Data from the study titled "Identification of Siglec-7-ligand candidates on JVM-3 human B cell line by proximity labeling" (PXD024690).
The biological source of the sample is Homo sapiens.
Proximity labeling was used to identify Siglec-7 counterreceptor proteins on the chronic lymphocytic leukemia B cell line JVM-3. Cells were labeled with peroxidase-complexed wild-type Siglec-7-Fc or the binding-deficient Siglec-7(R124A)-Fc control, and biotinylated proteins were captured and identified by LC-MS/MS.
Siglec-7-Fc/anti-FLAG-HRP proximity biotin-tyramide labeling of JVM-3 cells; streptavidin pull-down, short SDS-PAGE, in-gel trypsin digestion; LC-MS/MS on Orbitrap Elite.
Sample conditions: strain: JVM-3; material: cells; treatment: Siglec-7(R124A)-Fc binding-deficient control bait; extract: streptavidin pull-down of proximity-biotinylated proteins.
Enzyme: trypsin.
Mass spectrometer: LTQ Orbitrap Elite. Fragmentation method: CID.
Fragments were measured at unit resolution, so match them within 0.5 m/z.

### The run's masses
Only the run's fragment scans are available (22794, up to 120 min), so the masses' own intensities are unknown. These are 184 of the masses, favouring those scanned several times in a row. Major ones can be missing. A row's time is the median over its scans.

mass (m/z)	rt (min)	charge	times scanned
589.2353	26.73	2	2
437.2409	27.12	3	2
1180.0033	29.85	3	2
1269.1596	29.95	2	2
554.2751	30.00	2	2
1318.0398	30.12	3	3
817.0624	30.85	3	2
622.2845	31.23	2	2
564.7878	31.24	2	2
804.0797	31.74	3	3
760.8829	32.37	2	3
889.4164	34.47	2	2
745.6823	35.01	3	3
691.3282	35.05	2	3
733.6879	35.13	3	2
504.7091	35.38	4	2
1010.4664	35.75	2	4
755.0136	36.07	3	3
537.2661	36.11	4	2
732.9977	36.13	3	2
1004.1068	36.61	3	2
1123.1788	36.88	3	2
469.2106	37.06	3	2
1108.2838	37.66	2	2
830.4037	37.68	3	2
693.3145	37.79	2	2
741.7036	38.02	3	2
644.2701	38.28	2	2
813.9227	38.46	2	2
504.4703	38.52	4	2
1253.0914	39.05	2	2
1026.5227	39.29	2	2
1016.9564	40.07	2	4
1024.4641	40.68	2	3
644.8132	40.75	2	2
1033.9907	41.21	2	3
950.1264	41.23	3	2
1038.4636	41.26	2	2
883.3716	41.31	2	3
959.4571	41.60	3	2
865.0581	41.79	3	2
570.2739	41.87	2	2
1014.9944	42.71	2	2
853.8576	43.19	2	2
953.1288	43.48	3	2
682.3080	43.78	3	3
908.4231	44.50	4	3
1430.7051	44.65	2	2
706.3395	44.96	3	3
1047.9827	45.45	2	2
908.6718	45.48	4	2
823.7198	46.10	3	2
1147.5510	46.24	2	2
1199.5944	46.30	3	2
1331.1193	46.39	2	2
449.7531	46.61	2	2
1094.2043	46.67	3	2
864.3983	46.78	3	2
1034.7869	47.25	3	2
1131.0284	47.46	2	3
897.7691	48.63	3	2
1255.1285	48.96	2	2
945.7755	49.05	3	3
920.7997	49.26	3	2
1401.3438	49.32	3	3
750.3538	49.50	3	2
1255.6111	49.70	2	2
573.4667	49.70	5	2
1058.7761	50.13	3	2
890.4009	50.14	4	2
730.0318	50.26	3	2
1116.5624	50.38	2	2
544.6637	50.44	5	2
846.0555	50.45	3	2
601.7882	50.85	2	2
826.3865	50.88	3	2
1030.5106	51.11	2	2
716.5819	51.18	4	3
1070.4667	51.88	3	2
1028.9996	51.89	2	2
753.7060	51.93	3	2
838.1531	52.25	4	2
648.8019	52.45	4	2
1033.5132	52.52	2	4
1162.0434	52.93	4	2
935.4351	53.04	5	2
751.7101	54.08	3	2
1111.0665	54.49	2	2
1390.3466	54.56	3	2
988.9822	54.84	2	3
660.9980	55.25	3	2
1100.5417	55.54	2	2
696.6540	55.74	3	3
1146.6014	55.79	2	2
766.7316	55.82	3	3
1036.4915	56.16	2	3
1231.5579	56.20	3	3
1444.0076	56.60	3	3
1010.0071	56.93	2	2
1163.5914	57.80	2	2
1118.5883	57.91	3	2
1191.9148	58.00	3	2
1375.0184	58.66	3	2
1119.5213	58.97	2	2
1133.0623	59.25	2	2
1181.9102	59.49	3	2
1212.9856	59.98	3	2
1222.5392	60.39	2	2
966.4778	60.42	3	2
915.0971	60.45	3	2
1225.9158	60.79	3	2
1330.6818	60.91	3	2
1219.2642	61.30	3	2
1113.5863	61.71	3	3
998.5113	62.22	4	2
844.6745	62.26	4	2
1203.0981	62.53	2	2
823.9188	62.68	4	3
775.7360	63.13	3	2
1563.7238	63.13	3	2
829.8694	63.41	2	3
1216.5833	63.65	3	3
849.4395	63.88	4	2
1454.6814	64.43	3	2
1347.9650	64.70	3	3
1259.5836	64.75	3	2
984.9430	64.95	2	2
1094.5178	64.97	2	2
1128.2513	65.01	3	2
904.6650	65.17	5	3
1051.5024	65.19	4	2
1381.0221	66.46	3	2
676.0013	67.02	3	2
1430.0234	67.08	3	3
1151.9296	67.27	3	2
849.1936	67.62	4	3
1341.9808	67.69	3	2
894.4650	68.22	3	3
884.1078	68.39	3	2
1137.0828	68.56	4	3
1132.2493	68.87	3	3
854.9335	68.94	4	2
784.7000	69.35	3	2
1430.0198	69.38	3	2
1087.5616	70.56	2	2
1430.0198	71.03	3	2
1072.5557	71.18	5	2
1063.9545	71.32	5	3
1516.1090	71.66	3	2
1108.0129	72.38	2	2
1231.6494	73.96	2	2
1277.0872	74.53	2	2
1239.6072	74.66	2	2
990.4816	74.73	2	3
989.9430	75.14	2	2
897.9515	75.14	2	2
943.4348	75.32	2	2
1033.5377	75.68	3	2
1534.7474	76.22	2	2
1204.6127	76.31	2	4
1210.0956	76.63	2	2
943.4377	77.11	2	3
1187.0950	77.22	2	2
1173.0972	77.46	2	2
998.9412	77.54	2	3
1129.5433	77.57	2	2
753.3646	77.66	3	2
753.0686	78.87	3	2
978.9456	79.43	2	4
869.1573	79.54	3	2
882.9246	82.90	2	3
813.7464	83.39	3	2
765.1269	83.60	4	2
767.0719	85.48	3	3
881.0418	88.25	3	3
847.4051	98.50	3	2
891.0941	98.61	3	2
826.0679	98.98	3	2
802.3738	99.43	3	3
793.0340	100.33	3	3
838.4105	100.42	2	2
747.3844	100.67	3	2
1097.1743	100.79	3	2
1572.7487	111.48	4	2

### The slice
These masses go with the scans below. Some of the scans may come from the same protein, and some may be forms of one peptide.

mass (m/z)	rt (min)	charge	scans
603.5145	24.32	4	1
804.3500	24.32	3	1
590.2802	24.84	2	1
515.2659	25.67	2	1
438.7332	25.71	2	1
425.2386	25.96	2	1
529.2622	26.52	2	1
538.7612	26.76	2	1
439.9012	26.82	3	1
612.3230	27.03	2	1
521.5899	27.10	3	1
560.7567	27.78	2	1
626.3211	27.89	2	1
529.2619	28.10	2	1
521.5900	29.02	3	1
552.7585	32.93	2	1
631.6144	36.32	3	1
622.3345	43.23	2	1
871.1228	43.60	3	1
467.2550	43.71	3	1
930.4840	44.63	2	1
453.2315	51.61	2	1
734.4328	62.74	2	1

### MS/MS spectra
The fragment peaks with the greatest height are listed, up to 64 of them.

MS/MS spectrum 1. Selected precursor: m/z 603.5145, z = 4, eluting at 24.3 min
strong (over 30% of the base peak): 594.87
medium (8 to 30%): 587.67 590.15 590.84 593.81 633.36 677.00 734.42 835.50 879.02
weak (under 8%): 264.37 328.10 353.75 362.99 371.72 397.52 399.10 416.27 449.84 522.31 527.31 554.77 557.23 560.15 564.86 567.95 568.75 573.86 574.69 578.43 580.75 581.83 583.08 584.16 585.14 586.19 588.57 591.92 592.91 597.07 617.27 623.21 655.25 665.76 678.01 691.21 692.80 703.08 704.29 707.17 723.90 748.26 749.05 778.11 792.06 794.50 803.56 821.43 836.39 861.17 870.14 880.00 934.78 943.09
Top candidate: RQNQQSSS(fo)DSGSSSSSEDERPK (less likely); alternatively RQNQQSS(fo)SDSGSSSSSEDERPK (less likely); alternatively RQNQQSSSDS(fo)GSSSSSEDERPK (less likely)
Too few site-determining ions to place the modification firmly.
Fragment matches under the best match: y12^2 633.36; y13^2 677.00; y14^2 734.42; y16^2 835.50; y17^2 879.02; b3 399.10; b4 527.31; b5 655.25

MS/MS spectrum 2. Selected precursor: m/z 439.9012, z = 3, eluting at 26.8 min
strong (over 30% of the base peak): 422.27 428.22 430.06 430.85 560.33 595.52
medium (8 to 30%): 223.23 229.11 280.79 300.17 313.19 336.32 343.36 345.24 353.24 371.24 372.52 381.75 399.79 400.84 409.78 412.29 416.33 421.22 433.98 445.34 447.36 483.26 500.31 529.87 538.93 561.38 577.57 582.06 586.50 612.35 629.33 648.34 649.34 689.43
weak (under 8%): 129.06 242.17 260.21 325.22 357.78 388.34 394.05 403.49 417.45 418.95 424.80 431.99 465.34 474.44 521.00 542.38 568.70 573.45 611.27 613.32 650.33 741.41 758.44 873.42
Top candidate: KLEEEEDGKLK (almost certain)
Fragment matches: y2 260.21; y3 388.34; y4 445.34; y4^2 223.23; y5 560.33; y5^2 280.79; y6 689.43; y6^2 345.24; y7^2 409.78; y8^2 474.44; y9^2 538.93; y10^2 595.52; b4 500.31; b5 629.33; b6 758.44; b7 873.42; y1-H2O 129.06; y5-H2O 542.38; b3-H2O 353.24; b4-NH3 483.26; b5-H2O 611.27; a3 343.36; b7-H2O^2 or y4-NH3 428.22; b9^2 or y9-H2O^2 529.87; b10^2 or y10-H2O^2 586.50; precursor-H2O^3 433.98; y5 isotope 561.38

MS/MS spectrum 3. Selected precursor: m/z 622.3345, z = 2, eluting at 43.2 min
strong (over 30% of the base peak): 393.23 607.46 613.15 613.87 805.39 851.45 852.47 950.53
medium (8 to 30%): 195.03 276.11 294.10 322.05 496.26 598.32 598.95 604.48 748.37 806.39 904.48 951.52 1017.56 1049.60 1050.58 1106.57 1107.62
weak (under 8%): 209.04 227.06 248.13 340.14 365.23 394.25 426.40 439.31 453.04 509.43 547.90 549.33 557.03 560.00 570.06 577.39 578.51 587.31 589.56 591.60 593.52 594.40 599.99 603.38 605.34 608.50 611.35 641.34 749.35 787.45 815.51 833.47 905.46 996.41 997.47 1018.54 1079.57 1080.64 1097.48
Top candidate: HGVVPLATYMR (almost certain)
Fragment matches: y5 641.34; y7 851.45; y7^2 426.40; y8 950.53; y9 1049.60; y10 1106.57; b2 195.03; b3 294.10; b4 393.23; b6 603.38; y7-H2O 833.47; b3-H2O 276.11; a4 365.23; precursor-H2O^2 613.15; b4 isotope 394.25; y7 isotope 852.47; y8 isotope 951.52; y9 isotope 1050.58; y10 isotope 1107.62

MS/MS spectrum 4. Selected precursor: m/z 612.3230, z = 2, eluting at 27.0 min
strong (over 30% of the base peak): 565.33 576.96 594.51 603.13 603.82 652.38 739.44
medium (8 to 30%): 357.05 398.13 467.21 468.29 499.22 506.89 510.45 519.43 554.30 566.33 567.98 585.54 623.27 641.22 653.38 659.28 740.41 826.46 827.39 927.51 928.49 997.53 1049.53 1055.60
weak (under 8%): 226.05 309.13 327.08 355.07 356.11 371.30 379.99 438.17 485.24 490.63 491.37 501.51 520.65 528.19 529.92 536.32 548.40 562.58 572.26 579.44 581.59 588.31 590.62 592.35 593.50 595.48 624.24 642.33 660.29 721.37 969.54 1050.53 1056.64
Top candidate: APQTSSSPPPVR (almost certain)
Fragment matches: y3 371.30; y4 468.29; y5 565.33; y6 652.38; y7 739.44; y8 826.46; y9 927.51; y10 1055.60; y11^2 576.96; b4 398.13; b5 485.24; b6 572.26; b7 659.28; b11 1049.53; y5-NH3 548.40; y7-H2O 721.37; y10-H2O^2 519.43; y11-H2O^2 567.98; b5-H2O 467.21; b6-H2O 554.30; b7-H2O 641.22; precursor-H2O^2 603.13; y5 isotope 566.33; y6 isotope 653.38; b7 isotope 660.29; y7 isotope 740.41; y8 isotope 827.39; y9 isotope 928.49; b11 isotope 1050.53; y10 isotope 1056.64

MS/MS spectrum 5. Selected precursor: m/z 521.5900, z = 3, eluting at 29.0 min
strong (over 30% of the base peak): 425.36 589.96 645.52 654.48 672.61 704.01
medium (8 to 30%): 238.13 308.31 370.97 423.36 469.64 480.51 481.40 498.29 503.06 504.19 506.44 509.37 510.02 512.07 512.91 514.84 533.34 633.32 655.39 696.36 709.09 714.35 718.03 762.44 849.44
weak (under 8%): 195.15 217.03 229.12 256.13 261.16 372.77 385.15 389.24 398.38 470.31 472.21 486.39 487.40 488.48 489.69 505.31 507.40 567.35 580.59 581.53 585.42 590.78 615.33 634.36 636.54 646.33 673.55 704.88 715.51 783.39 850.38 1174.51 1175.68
Top candidate: (fo)-KVELSESEEDKGGK (highly likely)
Fragment matches: y3 261.16; y4 389.24; y4^2 195.15; y5 504.19; y6 633.32; y7 762.44; y8 849.44; y8^2 425.36; y9^2 489.69; y10^2 533.34; y11^2 589.96; y12^2 654.48; y13^2 704.01; y13^3 469.64; b2 256.13; b3 385.15; b4 498.29; b5 585.42; b6 714.35; b10 1174.51; b13^2 709.09; y5-H2O 486.39; y6-H2O 615.33; y12-H2O^2 645.52; b2-H2O 238.13; b5-H2O 567.35; b6-H2O 696.36; b7-H2O 783.39; y5 isotope 505.31; y6 isotope 634.36; b6 isotope 715.51; y8 isotope 850.38

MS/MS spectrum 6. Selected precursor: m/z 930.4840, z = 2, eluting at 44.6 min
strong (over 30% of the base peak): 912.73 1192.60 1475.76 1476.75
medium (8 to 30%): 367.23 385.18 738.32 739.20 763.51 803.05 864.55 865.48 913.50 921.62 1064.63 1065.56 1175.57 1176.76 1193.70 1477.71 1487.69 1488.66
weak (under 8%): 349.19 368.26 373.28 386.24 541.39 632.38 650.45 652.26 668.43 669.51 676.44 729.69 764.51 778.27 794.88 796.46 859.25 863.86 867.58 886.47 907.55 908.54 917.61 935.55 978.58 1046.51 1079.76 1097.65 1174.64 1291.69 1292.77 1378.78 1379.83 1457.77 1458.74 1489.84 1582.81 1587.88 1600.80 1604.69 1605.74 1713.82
Top candidate: (fo)-VKEPSVQEATSTSDILK (highly likely)
Fragment matches: y3 373.28; y6 676.44; y7 763.51; y8 864.55; y9 935.55; y10 1064.63; y11 1192.60; y12 1291.69; y13 1378.78; y14 1475.76; y14^2 738.32; y15 1604.69; y15^2 803.05; b3 385.18; b6 668.43; b7 796.46; b10 1097.65; b14 1487.69; b15 1600.80; b16 1713.82; y9-H2O 917.61; y10-H2O 1046.51; y11-H2O 1174.64; y11-NH3 1175.57; y14-H2O 1457.77; y14-NH3 1458.74; y15-NH3 1587.88; b3-H2O 367.23; b6-H2O 650.45; b8-H2O 907.55; b9-H2O 978.58; b15-H2O 1582.81; a5 541.39; precursor-H2O^2 921.62; b3 isotope 386.24; b6 isotope 669.51; y7 isotope 764.51; y8 isotope 865.48; y10 isotope 1065.56; y11-NH3 isotope 1176.76; y11 isotope 1193.70; y12 isotope 1292.77; y13 isotope 1379.83; y14 isotope 1476.75; b14 isotope 1488.66; y15 isotope 1605.74

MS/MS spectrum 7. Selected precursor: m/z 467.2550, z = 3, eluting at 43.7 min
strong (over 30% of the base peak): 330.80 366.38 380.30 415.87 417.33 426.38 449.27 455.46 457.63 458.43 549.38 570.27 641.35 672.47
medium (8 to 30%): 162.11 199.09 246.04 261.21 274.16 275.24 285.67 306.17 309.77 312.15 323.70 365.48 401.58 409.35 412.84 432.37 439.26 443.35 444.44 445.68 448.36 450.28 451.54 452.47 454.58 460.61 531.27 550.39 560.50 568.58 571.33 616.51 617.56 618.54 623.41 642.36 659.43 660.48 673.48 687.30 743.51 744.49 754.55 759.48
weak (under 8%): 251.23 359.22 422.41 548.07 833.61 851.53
Against scan 3, this peptide measures about 156.09 Da heavier. Shared peaks include scan 3's y5, y7 and y7^2. Moved by the same mass: that scan's b4 to 549.38 (b5 here), b6 to 759.48 (b7 here).
Top candidate: (fo)-KHGVVPLATYMR (about even); alternatively K(fo)HGVVPLATYMR (less likely)
Too few site-determining ions to place the modification firmly.
Fragment matches under the best match: y2 306.17; y4 570.27; y5 641.35; y6 754.55; y7 851.53; y7^2 426.38; b5 549.38; b5^2 275.24; b6^2 323.70; b7 759.48; b7^2 380.30; b8^2 415.87; b10^2 548.07; y7-H2O 833.61; b5-H2O 531.27; a4 422.41; b5 isotope 550.39; y4 isotope 571.33; y5 isotope 642.36

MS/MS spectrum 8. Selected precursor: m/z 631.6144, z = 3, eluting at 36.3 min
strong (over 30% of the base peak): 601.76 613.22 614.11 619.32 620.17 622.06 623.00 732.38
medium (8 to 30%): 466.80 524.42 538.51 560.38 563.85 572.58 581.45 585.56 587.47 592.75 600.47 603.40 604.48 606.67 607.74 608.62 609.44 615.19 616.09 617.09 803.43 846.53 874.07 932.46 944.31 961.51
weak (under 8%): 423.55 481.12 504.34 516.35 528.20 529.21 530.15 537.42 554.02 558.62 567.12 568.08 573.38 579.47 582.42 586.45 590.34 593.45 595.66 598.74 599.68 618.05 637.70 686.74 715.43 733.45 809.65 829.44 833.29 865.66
Top candidate: (fo)-KETESEAEDNLDDLEK (about even); alternatively KET(fo)ESEAEDNLDDLEK (less likely); alternatively KETES(fo)EAEDNLDDLEK (less likely)
Too few site-determining ions to place the modification firmly.
Fragment matches under the best match: y4 504.34; y5 619.32; y7 846.53; y8 961.51; b4 516.35; b5 603.40; b7 803.43; b8 932.46; b8^2 466.80; b9^2 524.42; b15^2 874.07; y7-NH3 829.44; y10^2 or b10^2 581.45; b6 or y6 732.38

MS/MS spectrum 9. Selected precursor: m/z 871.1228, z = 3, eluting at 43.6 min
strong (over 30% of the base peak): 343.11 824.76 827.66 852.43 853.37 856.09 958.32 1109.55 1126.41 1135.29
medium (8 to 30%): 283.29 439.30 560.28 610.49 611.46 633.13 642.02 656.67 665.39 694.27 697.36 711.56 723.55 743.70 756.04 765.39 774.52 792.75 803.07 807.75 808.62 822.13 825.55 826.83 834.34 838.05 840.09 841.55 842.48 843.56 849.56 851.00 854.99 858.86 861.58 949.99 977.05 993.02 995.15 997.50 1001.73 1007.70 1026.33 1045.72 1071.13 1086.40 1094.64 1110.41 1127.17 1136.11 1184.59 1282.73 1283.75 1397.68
Top candidate: KPPAPPSPVQSQS(fo)PSTNWSPAVPVK (less likely); alternatively KPPAPPS(fo)PVQSQSPSTNWSPAVPVK (less likely)
Too few site-determining ions to place the modification firmly.
Fragment matches under the best match: y3 343.11; y6 610.49; y7 697.36; y9 997.50; y12 1282.73; y12^2 642.02; y13 1397.68; y21^2 1109.55; b11 1086.40; b13^2 665.39; b16^2 807.75; b18^2 958.32; b19^2 1001.73; b22^2 1135.29; b17-H2O^2 856.09; a6 560.28

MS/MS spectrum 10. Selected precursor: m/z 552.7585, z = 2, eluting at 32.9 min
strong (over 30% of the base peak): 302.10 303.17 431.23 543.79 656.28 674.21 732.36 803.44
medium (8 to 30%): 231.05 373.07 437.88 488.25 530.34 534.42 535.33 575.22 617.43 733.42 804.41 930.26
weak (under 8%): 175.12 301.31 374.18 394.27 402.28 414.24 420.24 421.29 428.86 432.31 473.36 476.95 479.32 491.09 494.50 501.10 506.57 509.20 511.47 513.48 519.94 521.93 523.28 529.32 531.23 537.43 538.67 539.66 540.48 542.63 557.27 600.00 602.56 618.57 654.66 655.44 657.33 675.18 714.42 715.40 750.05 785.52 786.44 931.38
Top candidate: (fo)-MAAADSVQQR (highly likely)
Fragment matches: y1 175.12; y3 431.23; y4 530.34; y5 617.43; y6 732.36; y7 803.44; y8^2 437.88; b2 231.05; b3 302.10; b4 373.07; b5 488.25; b6 575.22; b7 674.21; b9 930.26; y3-NH3 414.24; y6-H2O 714.42; y6-NH3 715.40; b6-H2O 557.27; b7-H2O 656.28; precursor-H2O^2 543.79; b4 isotope 374.18; y3 isotope 432.31; y4 isotope 531.23; y5 isotope 618.57; b7-H2O isotope 657.33; b7 isotope 675.18; y6 isotope 733.42; y7 isotope 804.41; b9 isotope 931.38

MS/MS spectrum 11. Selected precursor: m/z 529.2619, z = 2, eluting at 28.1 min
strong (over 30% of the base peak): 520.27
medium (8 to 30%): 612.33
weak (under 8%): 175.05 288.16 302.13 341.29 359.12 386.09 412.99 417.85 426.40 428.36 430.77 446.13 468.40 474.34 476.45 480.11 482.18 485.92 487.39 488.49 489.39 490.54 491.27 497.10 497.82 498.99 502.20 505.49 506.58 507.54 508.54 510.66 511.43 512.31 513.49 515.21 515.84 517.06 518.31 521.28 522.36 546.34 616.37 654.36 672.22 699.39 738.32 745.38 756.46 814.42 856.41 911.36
Top candidate: (fo)-SVSGSPEPAAK (more likely than not); alternatively SVS(fo)GSPEPAAK (less likely)
Too few site-determining ions to place the modification firmly.
Fragment matches under the best match: y4 386.09; y6 612.33; y7 699.39; y8 756.46; b5 446.13; b10 911.36; precursor-H2O^2 520.27

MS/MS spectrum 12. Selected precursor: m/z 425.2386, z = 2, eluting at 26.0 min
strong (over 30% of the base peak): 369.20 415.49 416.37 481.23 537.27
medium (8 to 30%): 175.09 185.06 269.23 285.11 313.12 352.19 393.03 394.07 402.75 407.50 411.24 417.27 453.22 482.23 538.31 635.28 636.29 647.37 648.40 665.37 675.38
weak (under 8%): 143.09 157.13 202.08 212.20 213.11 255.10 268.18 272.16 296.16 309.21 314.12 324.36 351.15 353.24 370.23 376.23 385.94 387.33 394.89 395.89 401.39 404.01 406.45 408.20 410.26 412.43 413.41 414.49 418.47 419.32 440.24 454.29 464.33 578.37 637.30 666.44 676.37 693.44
Top candidate: (fo)-RQPAPPR (highly likely)
Fragment matches: y1 175.09; y2 272.16; y3 369.20; y4 440.24; y5 537.27; y5^2 269.23; y6 665.37; b1 185.06; b2 313.12; b3 410.26; b4 481.23; b5 578.37; b6 675.38; y2-NH3 255.10; y3-H2O 351.15; y3-NH3 352.19; b2-NH3 296.16; a2 285.11; a4 453.22; a6 or y6-H2O 647.37; precursor-H2O^2 416.37; y3-NH3 isotope 353.24; y3 isotope 370.23; b4 isotope 482.23; y5 isotope 538.31; y6 isotope 666.44; b6 isotope 676.37

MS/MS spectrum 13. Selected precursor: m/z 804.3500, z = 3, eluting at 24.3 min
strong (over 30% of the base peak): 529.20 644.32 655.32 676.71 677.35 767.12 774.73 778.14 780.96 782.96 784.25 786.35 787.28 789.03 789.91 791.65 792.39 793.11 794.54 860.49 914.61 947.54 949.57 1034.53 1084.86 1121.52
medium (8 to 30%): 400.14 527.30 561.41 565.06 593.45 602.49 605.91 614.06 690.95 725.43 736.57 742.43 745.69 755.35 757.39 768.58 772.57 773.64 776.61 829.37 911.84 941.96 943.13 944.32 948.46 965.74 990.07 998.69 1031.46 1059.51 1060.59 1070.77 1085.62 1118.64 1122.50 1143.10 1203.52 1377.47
Top candidate: RQNQQSSS(fo)DSGSSSSSEDERPK (about even); alternatively RQNQQSSSDS(fo)GSSSSSEDERPK (less likely); alternatively RQNQQSSSDSGS(fo)SSSSEDERPK (less likely); alternatively RQNQQSS(fo)SDSGSSSSSEDERPK (less likely)
Too few site-determining ions to place the modification firmly.
Fragment matches under the best match: y3 400.14; y4 529.20; y5 644.32; y7 860.49; y8 947.54; y9 1034.53; y10 1121.52; y10^2 561.41; y13^2 676.71; y15^2 791.65; b4 527.30; b5 655.32; b6 742.43; b7 829.37; b9 1059.51; b11 1203.52; b11^2 602.49; b13 1377.47; b15^2 776.61; b18^2 941.96; b20^2 1084.86; y6-H2O 755.35; b11-H2O^2 593.45; a9 1031.46; y14-H2O^2 or b6-NH3 725.43; y8 isotope 948.46; y10 isotope 1122.50

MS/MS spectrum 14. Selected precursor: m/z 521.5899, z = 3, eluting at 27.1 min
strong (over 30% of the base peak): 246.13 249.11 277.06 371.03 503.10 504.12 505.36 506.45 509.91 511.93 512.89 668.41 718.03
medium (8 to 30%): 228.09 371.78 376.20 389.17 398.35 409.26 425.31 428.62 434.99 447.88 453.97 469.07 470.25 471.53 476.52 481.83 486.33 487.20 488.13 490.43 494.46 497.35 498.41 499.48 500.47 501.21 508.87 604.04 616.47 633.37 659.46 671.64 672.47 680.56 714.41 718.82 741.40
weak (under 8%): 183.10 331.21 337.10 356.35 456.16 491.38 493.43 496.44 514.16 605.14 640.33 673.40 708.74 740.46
Same precursor as scan 5, but 2 min earlier. A modification may sit on another residue here, which would move the fragments between the two sites. The peaks in common include that scan's b6, y4, y5, y6 and y8^2.
Top candidate: KVELS(fo)ESEEDKGGK (more likely than not)
Fragment matches: y4 389.17; y5 504.12; y6 633.37; y8^2 425.31; y11^2 604.04; y12^2 668.41; y13^2 718.03; b2 228.09; b6 714.41; b12^2 680.56

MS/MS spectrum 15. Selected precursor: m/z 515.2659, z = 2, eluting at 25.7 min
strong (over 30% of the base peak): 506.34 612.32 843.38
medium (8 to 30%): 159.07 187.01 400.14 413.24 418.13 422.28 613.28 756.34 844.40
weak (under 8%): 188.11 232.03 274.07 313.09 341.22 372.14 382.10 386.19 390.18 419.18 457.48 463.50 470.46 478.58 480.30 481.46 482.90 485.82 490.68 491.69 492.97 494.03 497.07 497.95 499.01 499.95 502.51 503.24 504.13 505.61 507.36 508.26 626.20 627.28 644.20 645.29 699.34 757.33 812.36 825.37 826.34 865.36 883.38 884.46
Top candidate: SVSGSPEPAAK (almost certain)
Fragment matches: y4 386.19; y6 612.32; y7 699.34; y8 756.34; y9 843.38; y9^2 422.28; b2 187.01; b3 274.07; b5 418.13; b7 644.20; b10 883.38; y7-H2O^2 341.22; y9-H2O 825.37; y9-H2O^2 413.24; b4-H2O 313.09; b5-H2O 400.14; a2 159.07; precursor-H2O^2 506.34; b5 isotope 419.18; y6 isotope 613.28; b7 isotope 645.29; y8 isotope 757.33; y9 isotope 844.40; b10 isotope 884.46

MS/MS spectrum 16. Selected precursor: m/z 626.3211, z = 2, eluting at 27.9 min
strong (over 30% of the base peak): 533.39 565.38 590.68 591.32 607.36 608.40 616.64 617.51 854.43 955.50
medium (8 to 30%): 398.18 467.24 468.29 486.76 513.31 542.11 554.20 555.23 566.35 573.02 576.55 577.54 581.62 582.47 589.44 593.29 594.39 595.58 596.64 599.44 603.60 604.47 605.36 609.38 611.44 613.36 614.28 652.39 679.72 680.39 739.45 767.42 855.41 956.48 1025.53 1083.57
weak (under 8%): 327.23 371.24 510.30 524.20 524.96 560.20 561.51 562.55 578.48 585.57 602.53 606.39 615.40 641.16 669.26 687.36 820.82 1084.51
Top candidate: no reliable match

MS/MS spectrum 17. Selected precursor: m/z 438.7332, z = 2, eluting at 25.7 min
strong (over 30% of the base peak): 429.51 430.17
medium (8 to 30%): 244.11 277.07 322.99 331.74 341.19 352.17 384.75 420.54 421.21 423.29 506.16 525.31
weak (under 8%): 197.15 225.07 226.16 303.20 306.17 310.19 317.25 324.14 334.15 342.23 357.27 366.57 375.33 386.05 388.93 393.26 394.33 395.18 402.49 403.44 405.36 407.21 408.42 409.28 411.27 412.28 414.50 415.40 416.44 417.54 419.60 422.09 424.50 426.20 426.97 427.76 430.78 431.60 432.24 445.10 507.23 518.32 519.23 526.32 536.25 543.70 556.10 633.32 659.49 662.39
Top candidate: (fo)-VSHSPPPK (more likely than not); alternatively VS(fo)HSPPPK (less likely)
Too few site-determining ions to place the modification firmly.
Fragment matches under the best match: y2 244.11; y3 341.19; y5 525.31; y6 662.39; y6^2 331.74; b3 352.17; b5 536.25; b6 633.32; y2-H2O 226.16; b2-H2O 197.15; b3-H2O 334.15; b5-H2O 518.32; b4-H2O or y4-NH3 421.21; precursor-H2O^2 429.51; y5 isotope 526.32

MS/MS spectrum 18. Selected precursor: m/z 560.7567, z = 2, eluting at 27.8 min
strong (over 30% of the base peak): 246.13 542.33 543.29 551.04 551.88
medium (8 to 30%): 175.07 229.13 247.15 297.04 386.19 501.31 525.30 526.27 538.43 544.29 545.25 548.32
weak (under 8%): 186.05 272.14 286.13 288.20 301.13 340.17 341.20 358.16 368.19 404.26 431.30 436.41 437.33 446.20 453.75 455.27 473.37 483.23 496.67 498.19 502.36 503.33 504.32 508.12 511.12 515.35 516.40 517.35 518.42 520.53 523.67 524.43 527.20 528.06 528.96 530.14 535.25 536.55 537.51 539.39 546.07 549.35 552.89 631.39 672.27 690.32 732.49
Top candidate: (fo)-M(ox)AAADSVQQR (about even)
Fragment matches: y1 175.07; y3 431.30; y6 732.49; b5 504.32; b7 690.32; b2-H2O 229.13; b7-H2O 672.27; precursor-H2O^2 551.88

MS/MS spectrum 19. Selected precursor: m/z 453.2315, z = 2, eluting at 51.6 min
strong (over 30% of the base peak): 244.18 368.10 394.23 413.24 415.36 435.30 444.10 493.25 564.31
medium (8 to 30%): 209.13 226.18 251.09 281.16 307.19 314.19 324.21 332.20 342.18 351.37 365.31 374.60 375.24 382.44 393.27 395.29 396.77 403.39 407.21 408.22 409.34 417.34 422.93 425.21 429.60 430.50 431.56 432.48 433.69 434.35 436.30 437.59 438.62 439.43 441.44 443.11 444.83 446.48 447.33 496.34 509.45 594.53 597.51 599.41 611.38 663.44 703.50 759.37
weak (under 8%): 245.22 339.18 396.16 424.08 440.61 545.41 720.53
Top candidate: (fo)-ITVAWC(cam)K (more likely than not); alternatively IT(fo)VAWC(cam)K (less likely)
Too few site-determining ions to place the modification firmly.
Fragment matches under the best match: y2 307.19; y3 493.25; y4 564.31; y5 663.44; y5^2 332.20; b3 342.18; b4 413.24; b5 599.41; b6 759.37; b3-H2O 324.21; a3 314.19; precursor-H2O^2 444.10

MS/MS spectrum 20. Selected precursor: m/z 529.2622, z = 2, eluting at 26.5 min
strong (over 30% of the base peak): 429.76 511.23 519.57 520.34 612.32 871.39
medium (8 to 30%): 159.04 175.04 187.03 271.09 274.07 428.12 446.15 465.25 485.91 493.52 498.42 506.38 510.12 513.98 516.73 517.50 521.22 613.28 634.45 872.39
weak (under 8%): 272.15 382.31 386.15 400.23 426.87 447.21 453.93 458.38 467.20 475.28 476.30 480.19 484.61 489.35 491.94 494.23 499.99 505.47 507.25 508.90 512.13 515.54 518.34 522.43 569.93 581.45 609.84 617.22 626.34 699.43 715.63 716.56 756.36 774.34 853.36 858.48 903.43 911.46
Compared with scan 15, the neutral mass is about 27.99 Da heavier. Recurring here: that scan's b2, y4, y6, y7 and y8. Shifted by that mass: that scan's b5 to 446.15, b10 to 911.46, y9 to 871.39.
Top candidate: SVS(fo)GSPEPAAK (more likely than not); alternatively SVSGS(fo)PEPAAK (less likely)
Too few site-determining ions to place the modification firmly.
Fragment matches under the best match: y4 386.15; y6 612.32; y7 699.43; y8 756.36; y9 871.39; y10^2 485.91; b2 187.03; b5 446.15; b10 911.46; y3-H2O 271.09; y9-H2O 853.36; b5-H2O 428.12; a2 159.04; a3 274.07; precursor-H2O^2 520.34; y6 isotope 613.28; y9 isotope 872.39

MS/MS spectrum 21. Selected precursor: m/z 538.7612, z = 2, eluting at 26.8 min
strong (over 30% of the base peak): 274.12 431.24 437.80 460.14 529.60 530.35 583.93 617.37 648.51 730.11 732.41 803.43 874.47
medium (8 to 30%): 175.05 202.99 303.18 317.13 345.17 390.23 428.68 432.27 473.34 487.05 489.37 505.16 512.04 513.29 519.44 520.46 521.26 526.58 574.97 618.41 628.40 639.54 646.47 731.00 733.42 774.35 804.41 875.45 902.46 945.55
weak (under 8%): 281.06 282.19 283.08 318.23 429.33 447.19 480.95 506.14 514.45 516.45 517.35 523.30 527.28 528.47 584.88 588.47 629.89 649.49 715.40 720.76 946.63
Relative to scan 10, this peptide measures about 27.99 Da lighter. Shared peaks include that scan's y3, y4, y5, y6, y7 and y8^2. Shifted by that mass: scan 10's b2 to 202.99, b3 to 274.12, b4 to 345.17, b5 to 460.14, b9 to 902.46.
Top candidate: MAAADSVQQR (almost certain)
Fragment matches: y2 303.18; y3 431.24; y4 530.35; y5 617.37; y6 732.41; y7 803.43; y8 874.47; y8^2 437.80; y9 945.55; y9^2 473.34; b2 202.99; b3 274.12; b4 345.17; b5 460.14; b8 774.35; b9 902.46; y4-NH3 513.29; y6-NH3 715.40; a4 317.13; y1 or a2 175.05; precursor-H2O^2 529.60; y3 isotope 432.27; y5 isotope 618.41; y6 isotope 733.42; y7 isotope 804.41; y8 isotope 875.45; y9 isotope 946.63

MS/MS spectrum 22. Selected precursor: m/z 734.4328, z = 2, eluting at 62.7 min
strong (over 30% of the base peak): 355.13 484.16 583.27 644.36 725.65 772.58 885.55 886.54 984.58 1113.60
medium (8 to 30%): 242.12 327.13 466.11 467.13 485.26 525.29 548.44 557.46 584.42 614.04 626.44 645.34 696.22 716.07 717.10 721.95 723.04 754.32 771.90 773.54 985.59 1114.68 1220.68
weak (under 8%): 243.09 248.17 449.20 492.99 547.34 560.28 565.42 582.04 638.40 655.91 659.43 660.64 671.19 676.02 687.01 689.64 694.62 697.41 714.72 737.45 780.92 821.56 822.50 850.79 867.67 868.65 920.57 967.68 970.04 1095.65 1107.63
Top candidate: (fo)-VNLEVIKPWITK (highly likely)
Fragment matches: y2 248.17; y4 547.34; y5 644.36; y6 772.58; y7 885.55; y8 984.58; y8^2 492.99; y9 1113.60; y9^2 557.46; y10^2 614.04; b2 242.12; b3 355.13; b4 484.16; b5 583.27; b6 696.22; b9 1107.63; b10 1220.68; y6-H2O 754.32; y9-H2O 1095.65; y9-H2O^2 548.44; b4-H2O 466.11; a3 327.13; precursor-H2O^2 725.65; b4 isotope 485.26; b5 isotope 584.42; y5 isotope 645.34; b6 isotope 697.41; y6 isotope 773.54; y7 isotope 886.54; y8 isotope 985.59; y9 isotope 1114.68

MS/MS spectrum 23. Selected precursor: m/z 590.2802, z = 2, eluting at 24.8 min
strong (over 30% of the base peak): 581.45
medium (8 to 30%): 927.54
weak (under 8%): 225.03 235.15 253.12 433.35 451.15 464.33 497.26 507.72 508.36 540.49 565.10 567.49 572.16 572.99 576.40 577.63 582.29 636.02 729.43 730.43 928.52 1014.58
Top candidate: (fo)-HSPTPQQSNR (less likely)
Fragment matches: y6 729.43; y8 927.54; y9^2 507.72; b2 253.12; b2-H2O 235.15; precursor-H2O^2 581.45; y6 isotope 730.43; y8 isotope 928.52

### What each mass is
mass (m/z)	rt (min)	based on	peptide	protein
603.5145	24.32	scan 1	RQNQQSSS(fo)DSGSSSSSEDERPK (only a guess)	SRRM1, if the peptide is right
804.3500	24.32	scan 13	RQNQQSSS(fo)DSGSSSSSEDERPK (site uncertain)	SRRM1
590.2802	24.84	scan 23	(fo)-HSPTPQQSNR (only a guess)	SRRM1, if the peptide is right
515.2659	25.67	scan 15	SVSGSPEPAAK	SRRM1
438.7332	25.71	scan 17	(fo)-VSHSPPPK (site uncertain)	SRRM1
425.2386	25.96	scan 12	(fo)-RQPAPPR	RPL21
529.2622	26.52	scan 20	SVS(fo)GSPEPAAK (site uncertain)	SRRM1
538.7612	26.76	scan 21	MAAADSVQQR	SRRM1
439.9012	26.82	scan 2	KLEEEEDGKLK	TOP1
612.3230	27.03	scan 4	APQTSSSPPPVR	SRRM1
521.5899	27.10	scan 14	KVELS(fo)ESEEDKGGK (uncertain)	SRRM1, if the peptide is right
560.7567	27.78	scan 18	(fo)-M(ox)AAADSVQQR (only a guess)	SRRM1, if the peptide is right
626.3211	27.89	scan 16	unknown	-
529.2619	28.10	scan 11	(fo)-SVSGSPEPAAK (site uncertain)	SRRM1
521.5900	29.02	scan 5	(fo)-KVELSESEEDKGGK	SRRM1
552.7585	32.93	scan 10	(fo)-MAAADSVQQR	SRRM1
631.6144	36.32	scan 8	(fo)-KETESEAEDNLDDLEK (site uncertain)	SRRM1
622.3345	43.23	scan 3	HGVVPLATYMR	RPL21
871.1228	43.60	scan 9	KPPAPPSPVQSQS(fo)PSTNWSPAVPVK (only a guess)	SRRM1, if the peptide is right
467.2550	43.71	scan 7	(fo)-KHGVVPLATYMR (uncertain)	RPL21, if the peptide is right
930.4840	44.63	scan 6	(fo)-VKEPSVQEATSTSDILK	SRRM1
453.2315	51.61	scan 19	(fo)-ITVAWC(cam)K (site uncertain)	TOP1
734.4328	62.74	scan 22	(fo)-VNLEVIKPWITK	SRRM1

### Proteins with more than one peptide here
- Scans 2 and 19: 2 peptides of DNA topoisomerase 1 (TOP1, P11387). These scans cover residues 164-174 and 728-734 of its 765 residues.
- Scans 3 and 12: 2 peptides of Large ribosomal subunit protein eL21 (RPL21, P46778). These scans cover residues 22-32 and 130-136 of its 160 residues. Scan 7 may belong here too.
- Scans 4, 5, 6, 8, 10, 11, 13, 15, 17, 20, 21 and 22: 9 peptides of Serine/arginine repetitive matrix protein 1 (SRRM1, Q8IYB3). These scans cover residues 43-54, 230-246, 459-482, 487-508, 635-642, 690-701, 752-762 and 870-885 of its 904 residues. Scans 1, 9, 14, 18 and 23 may belong here too.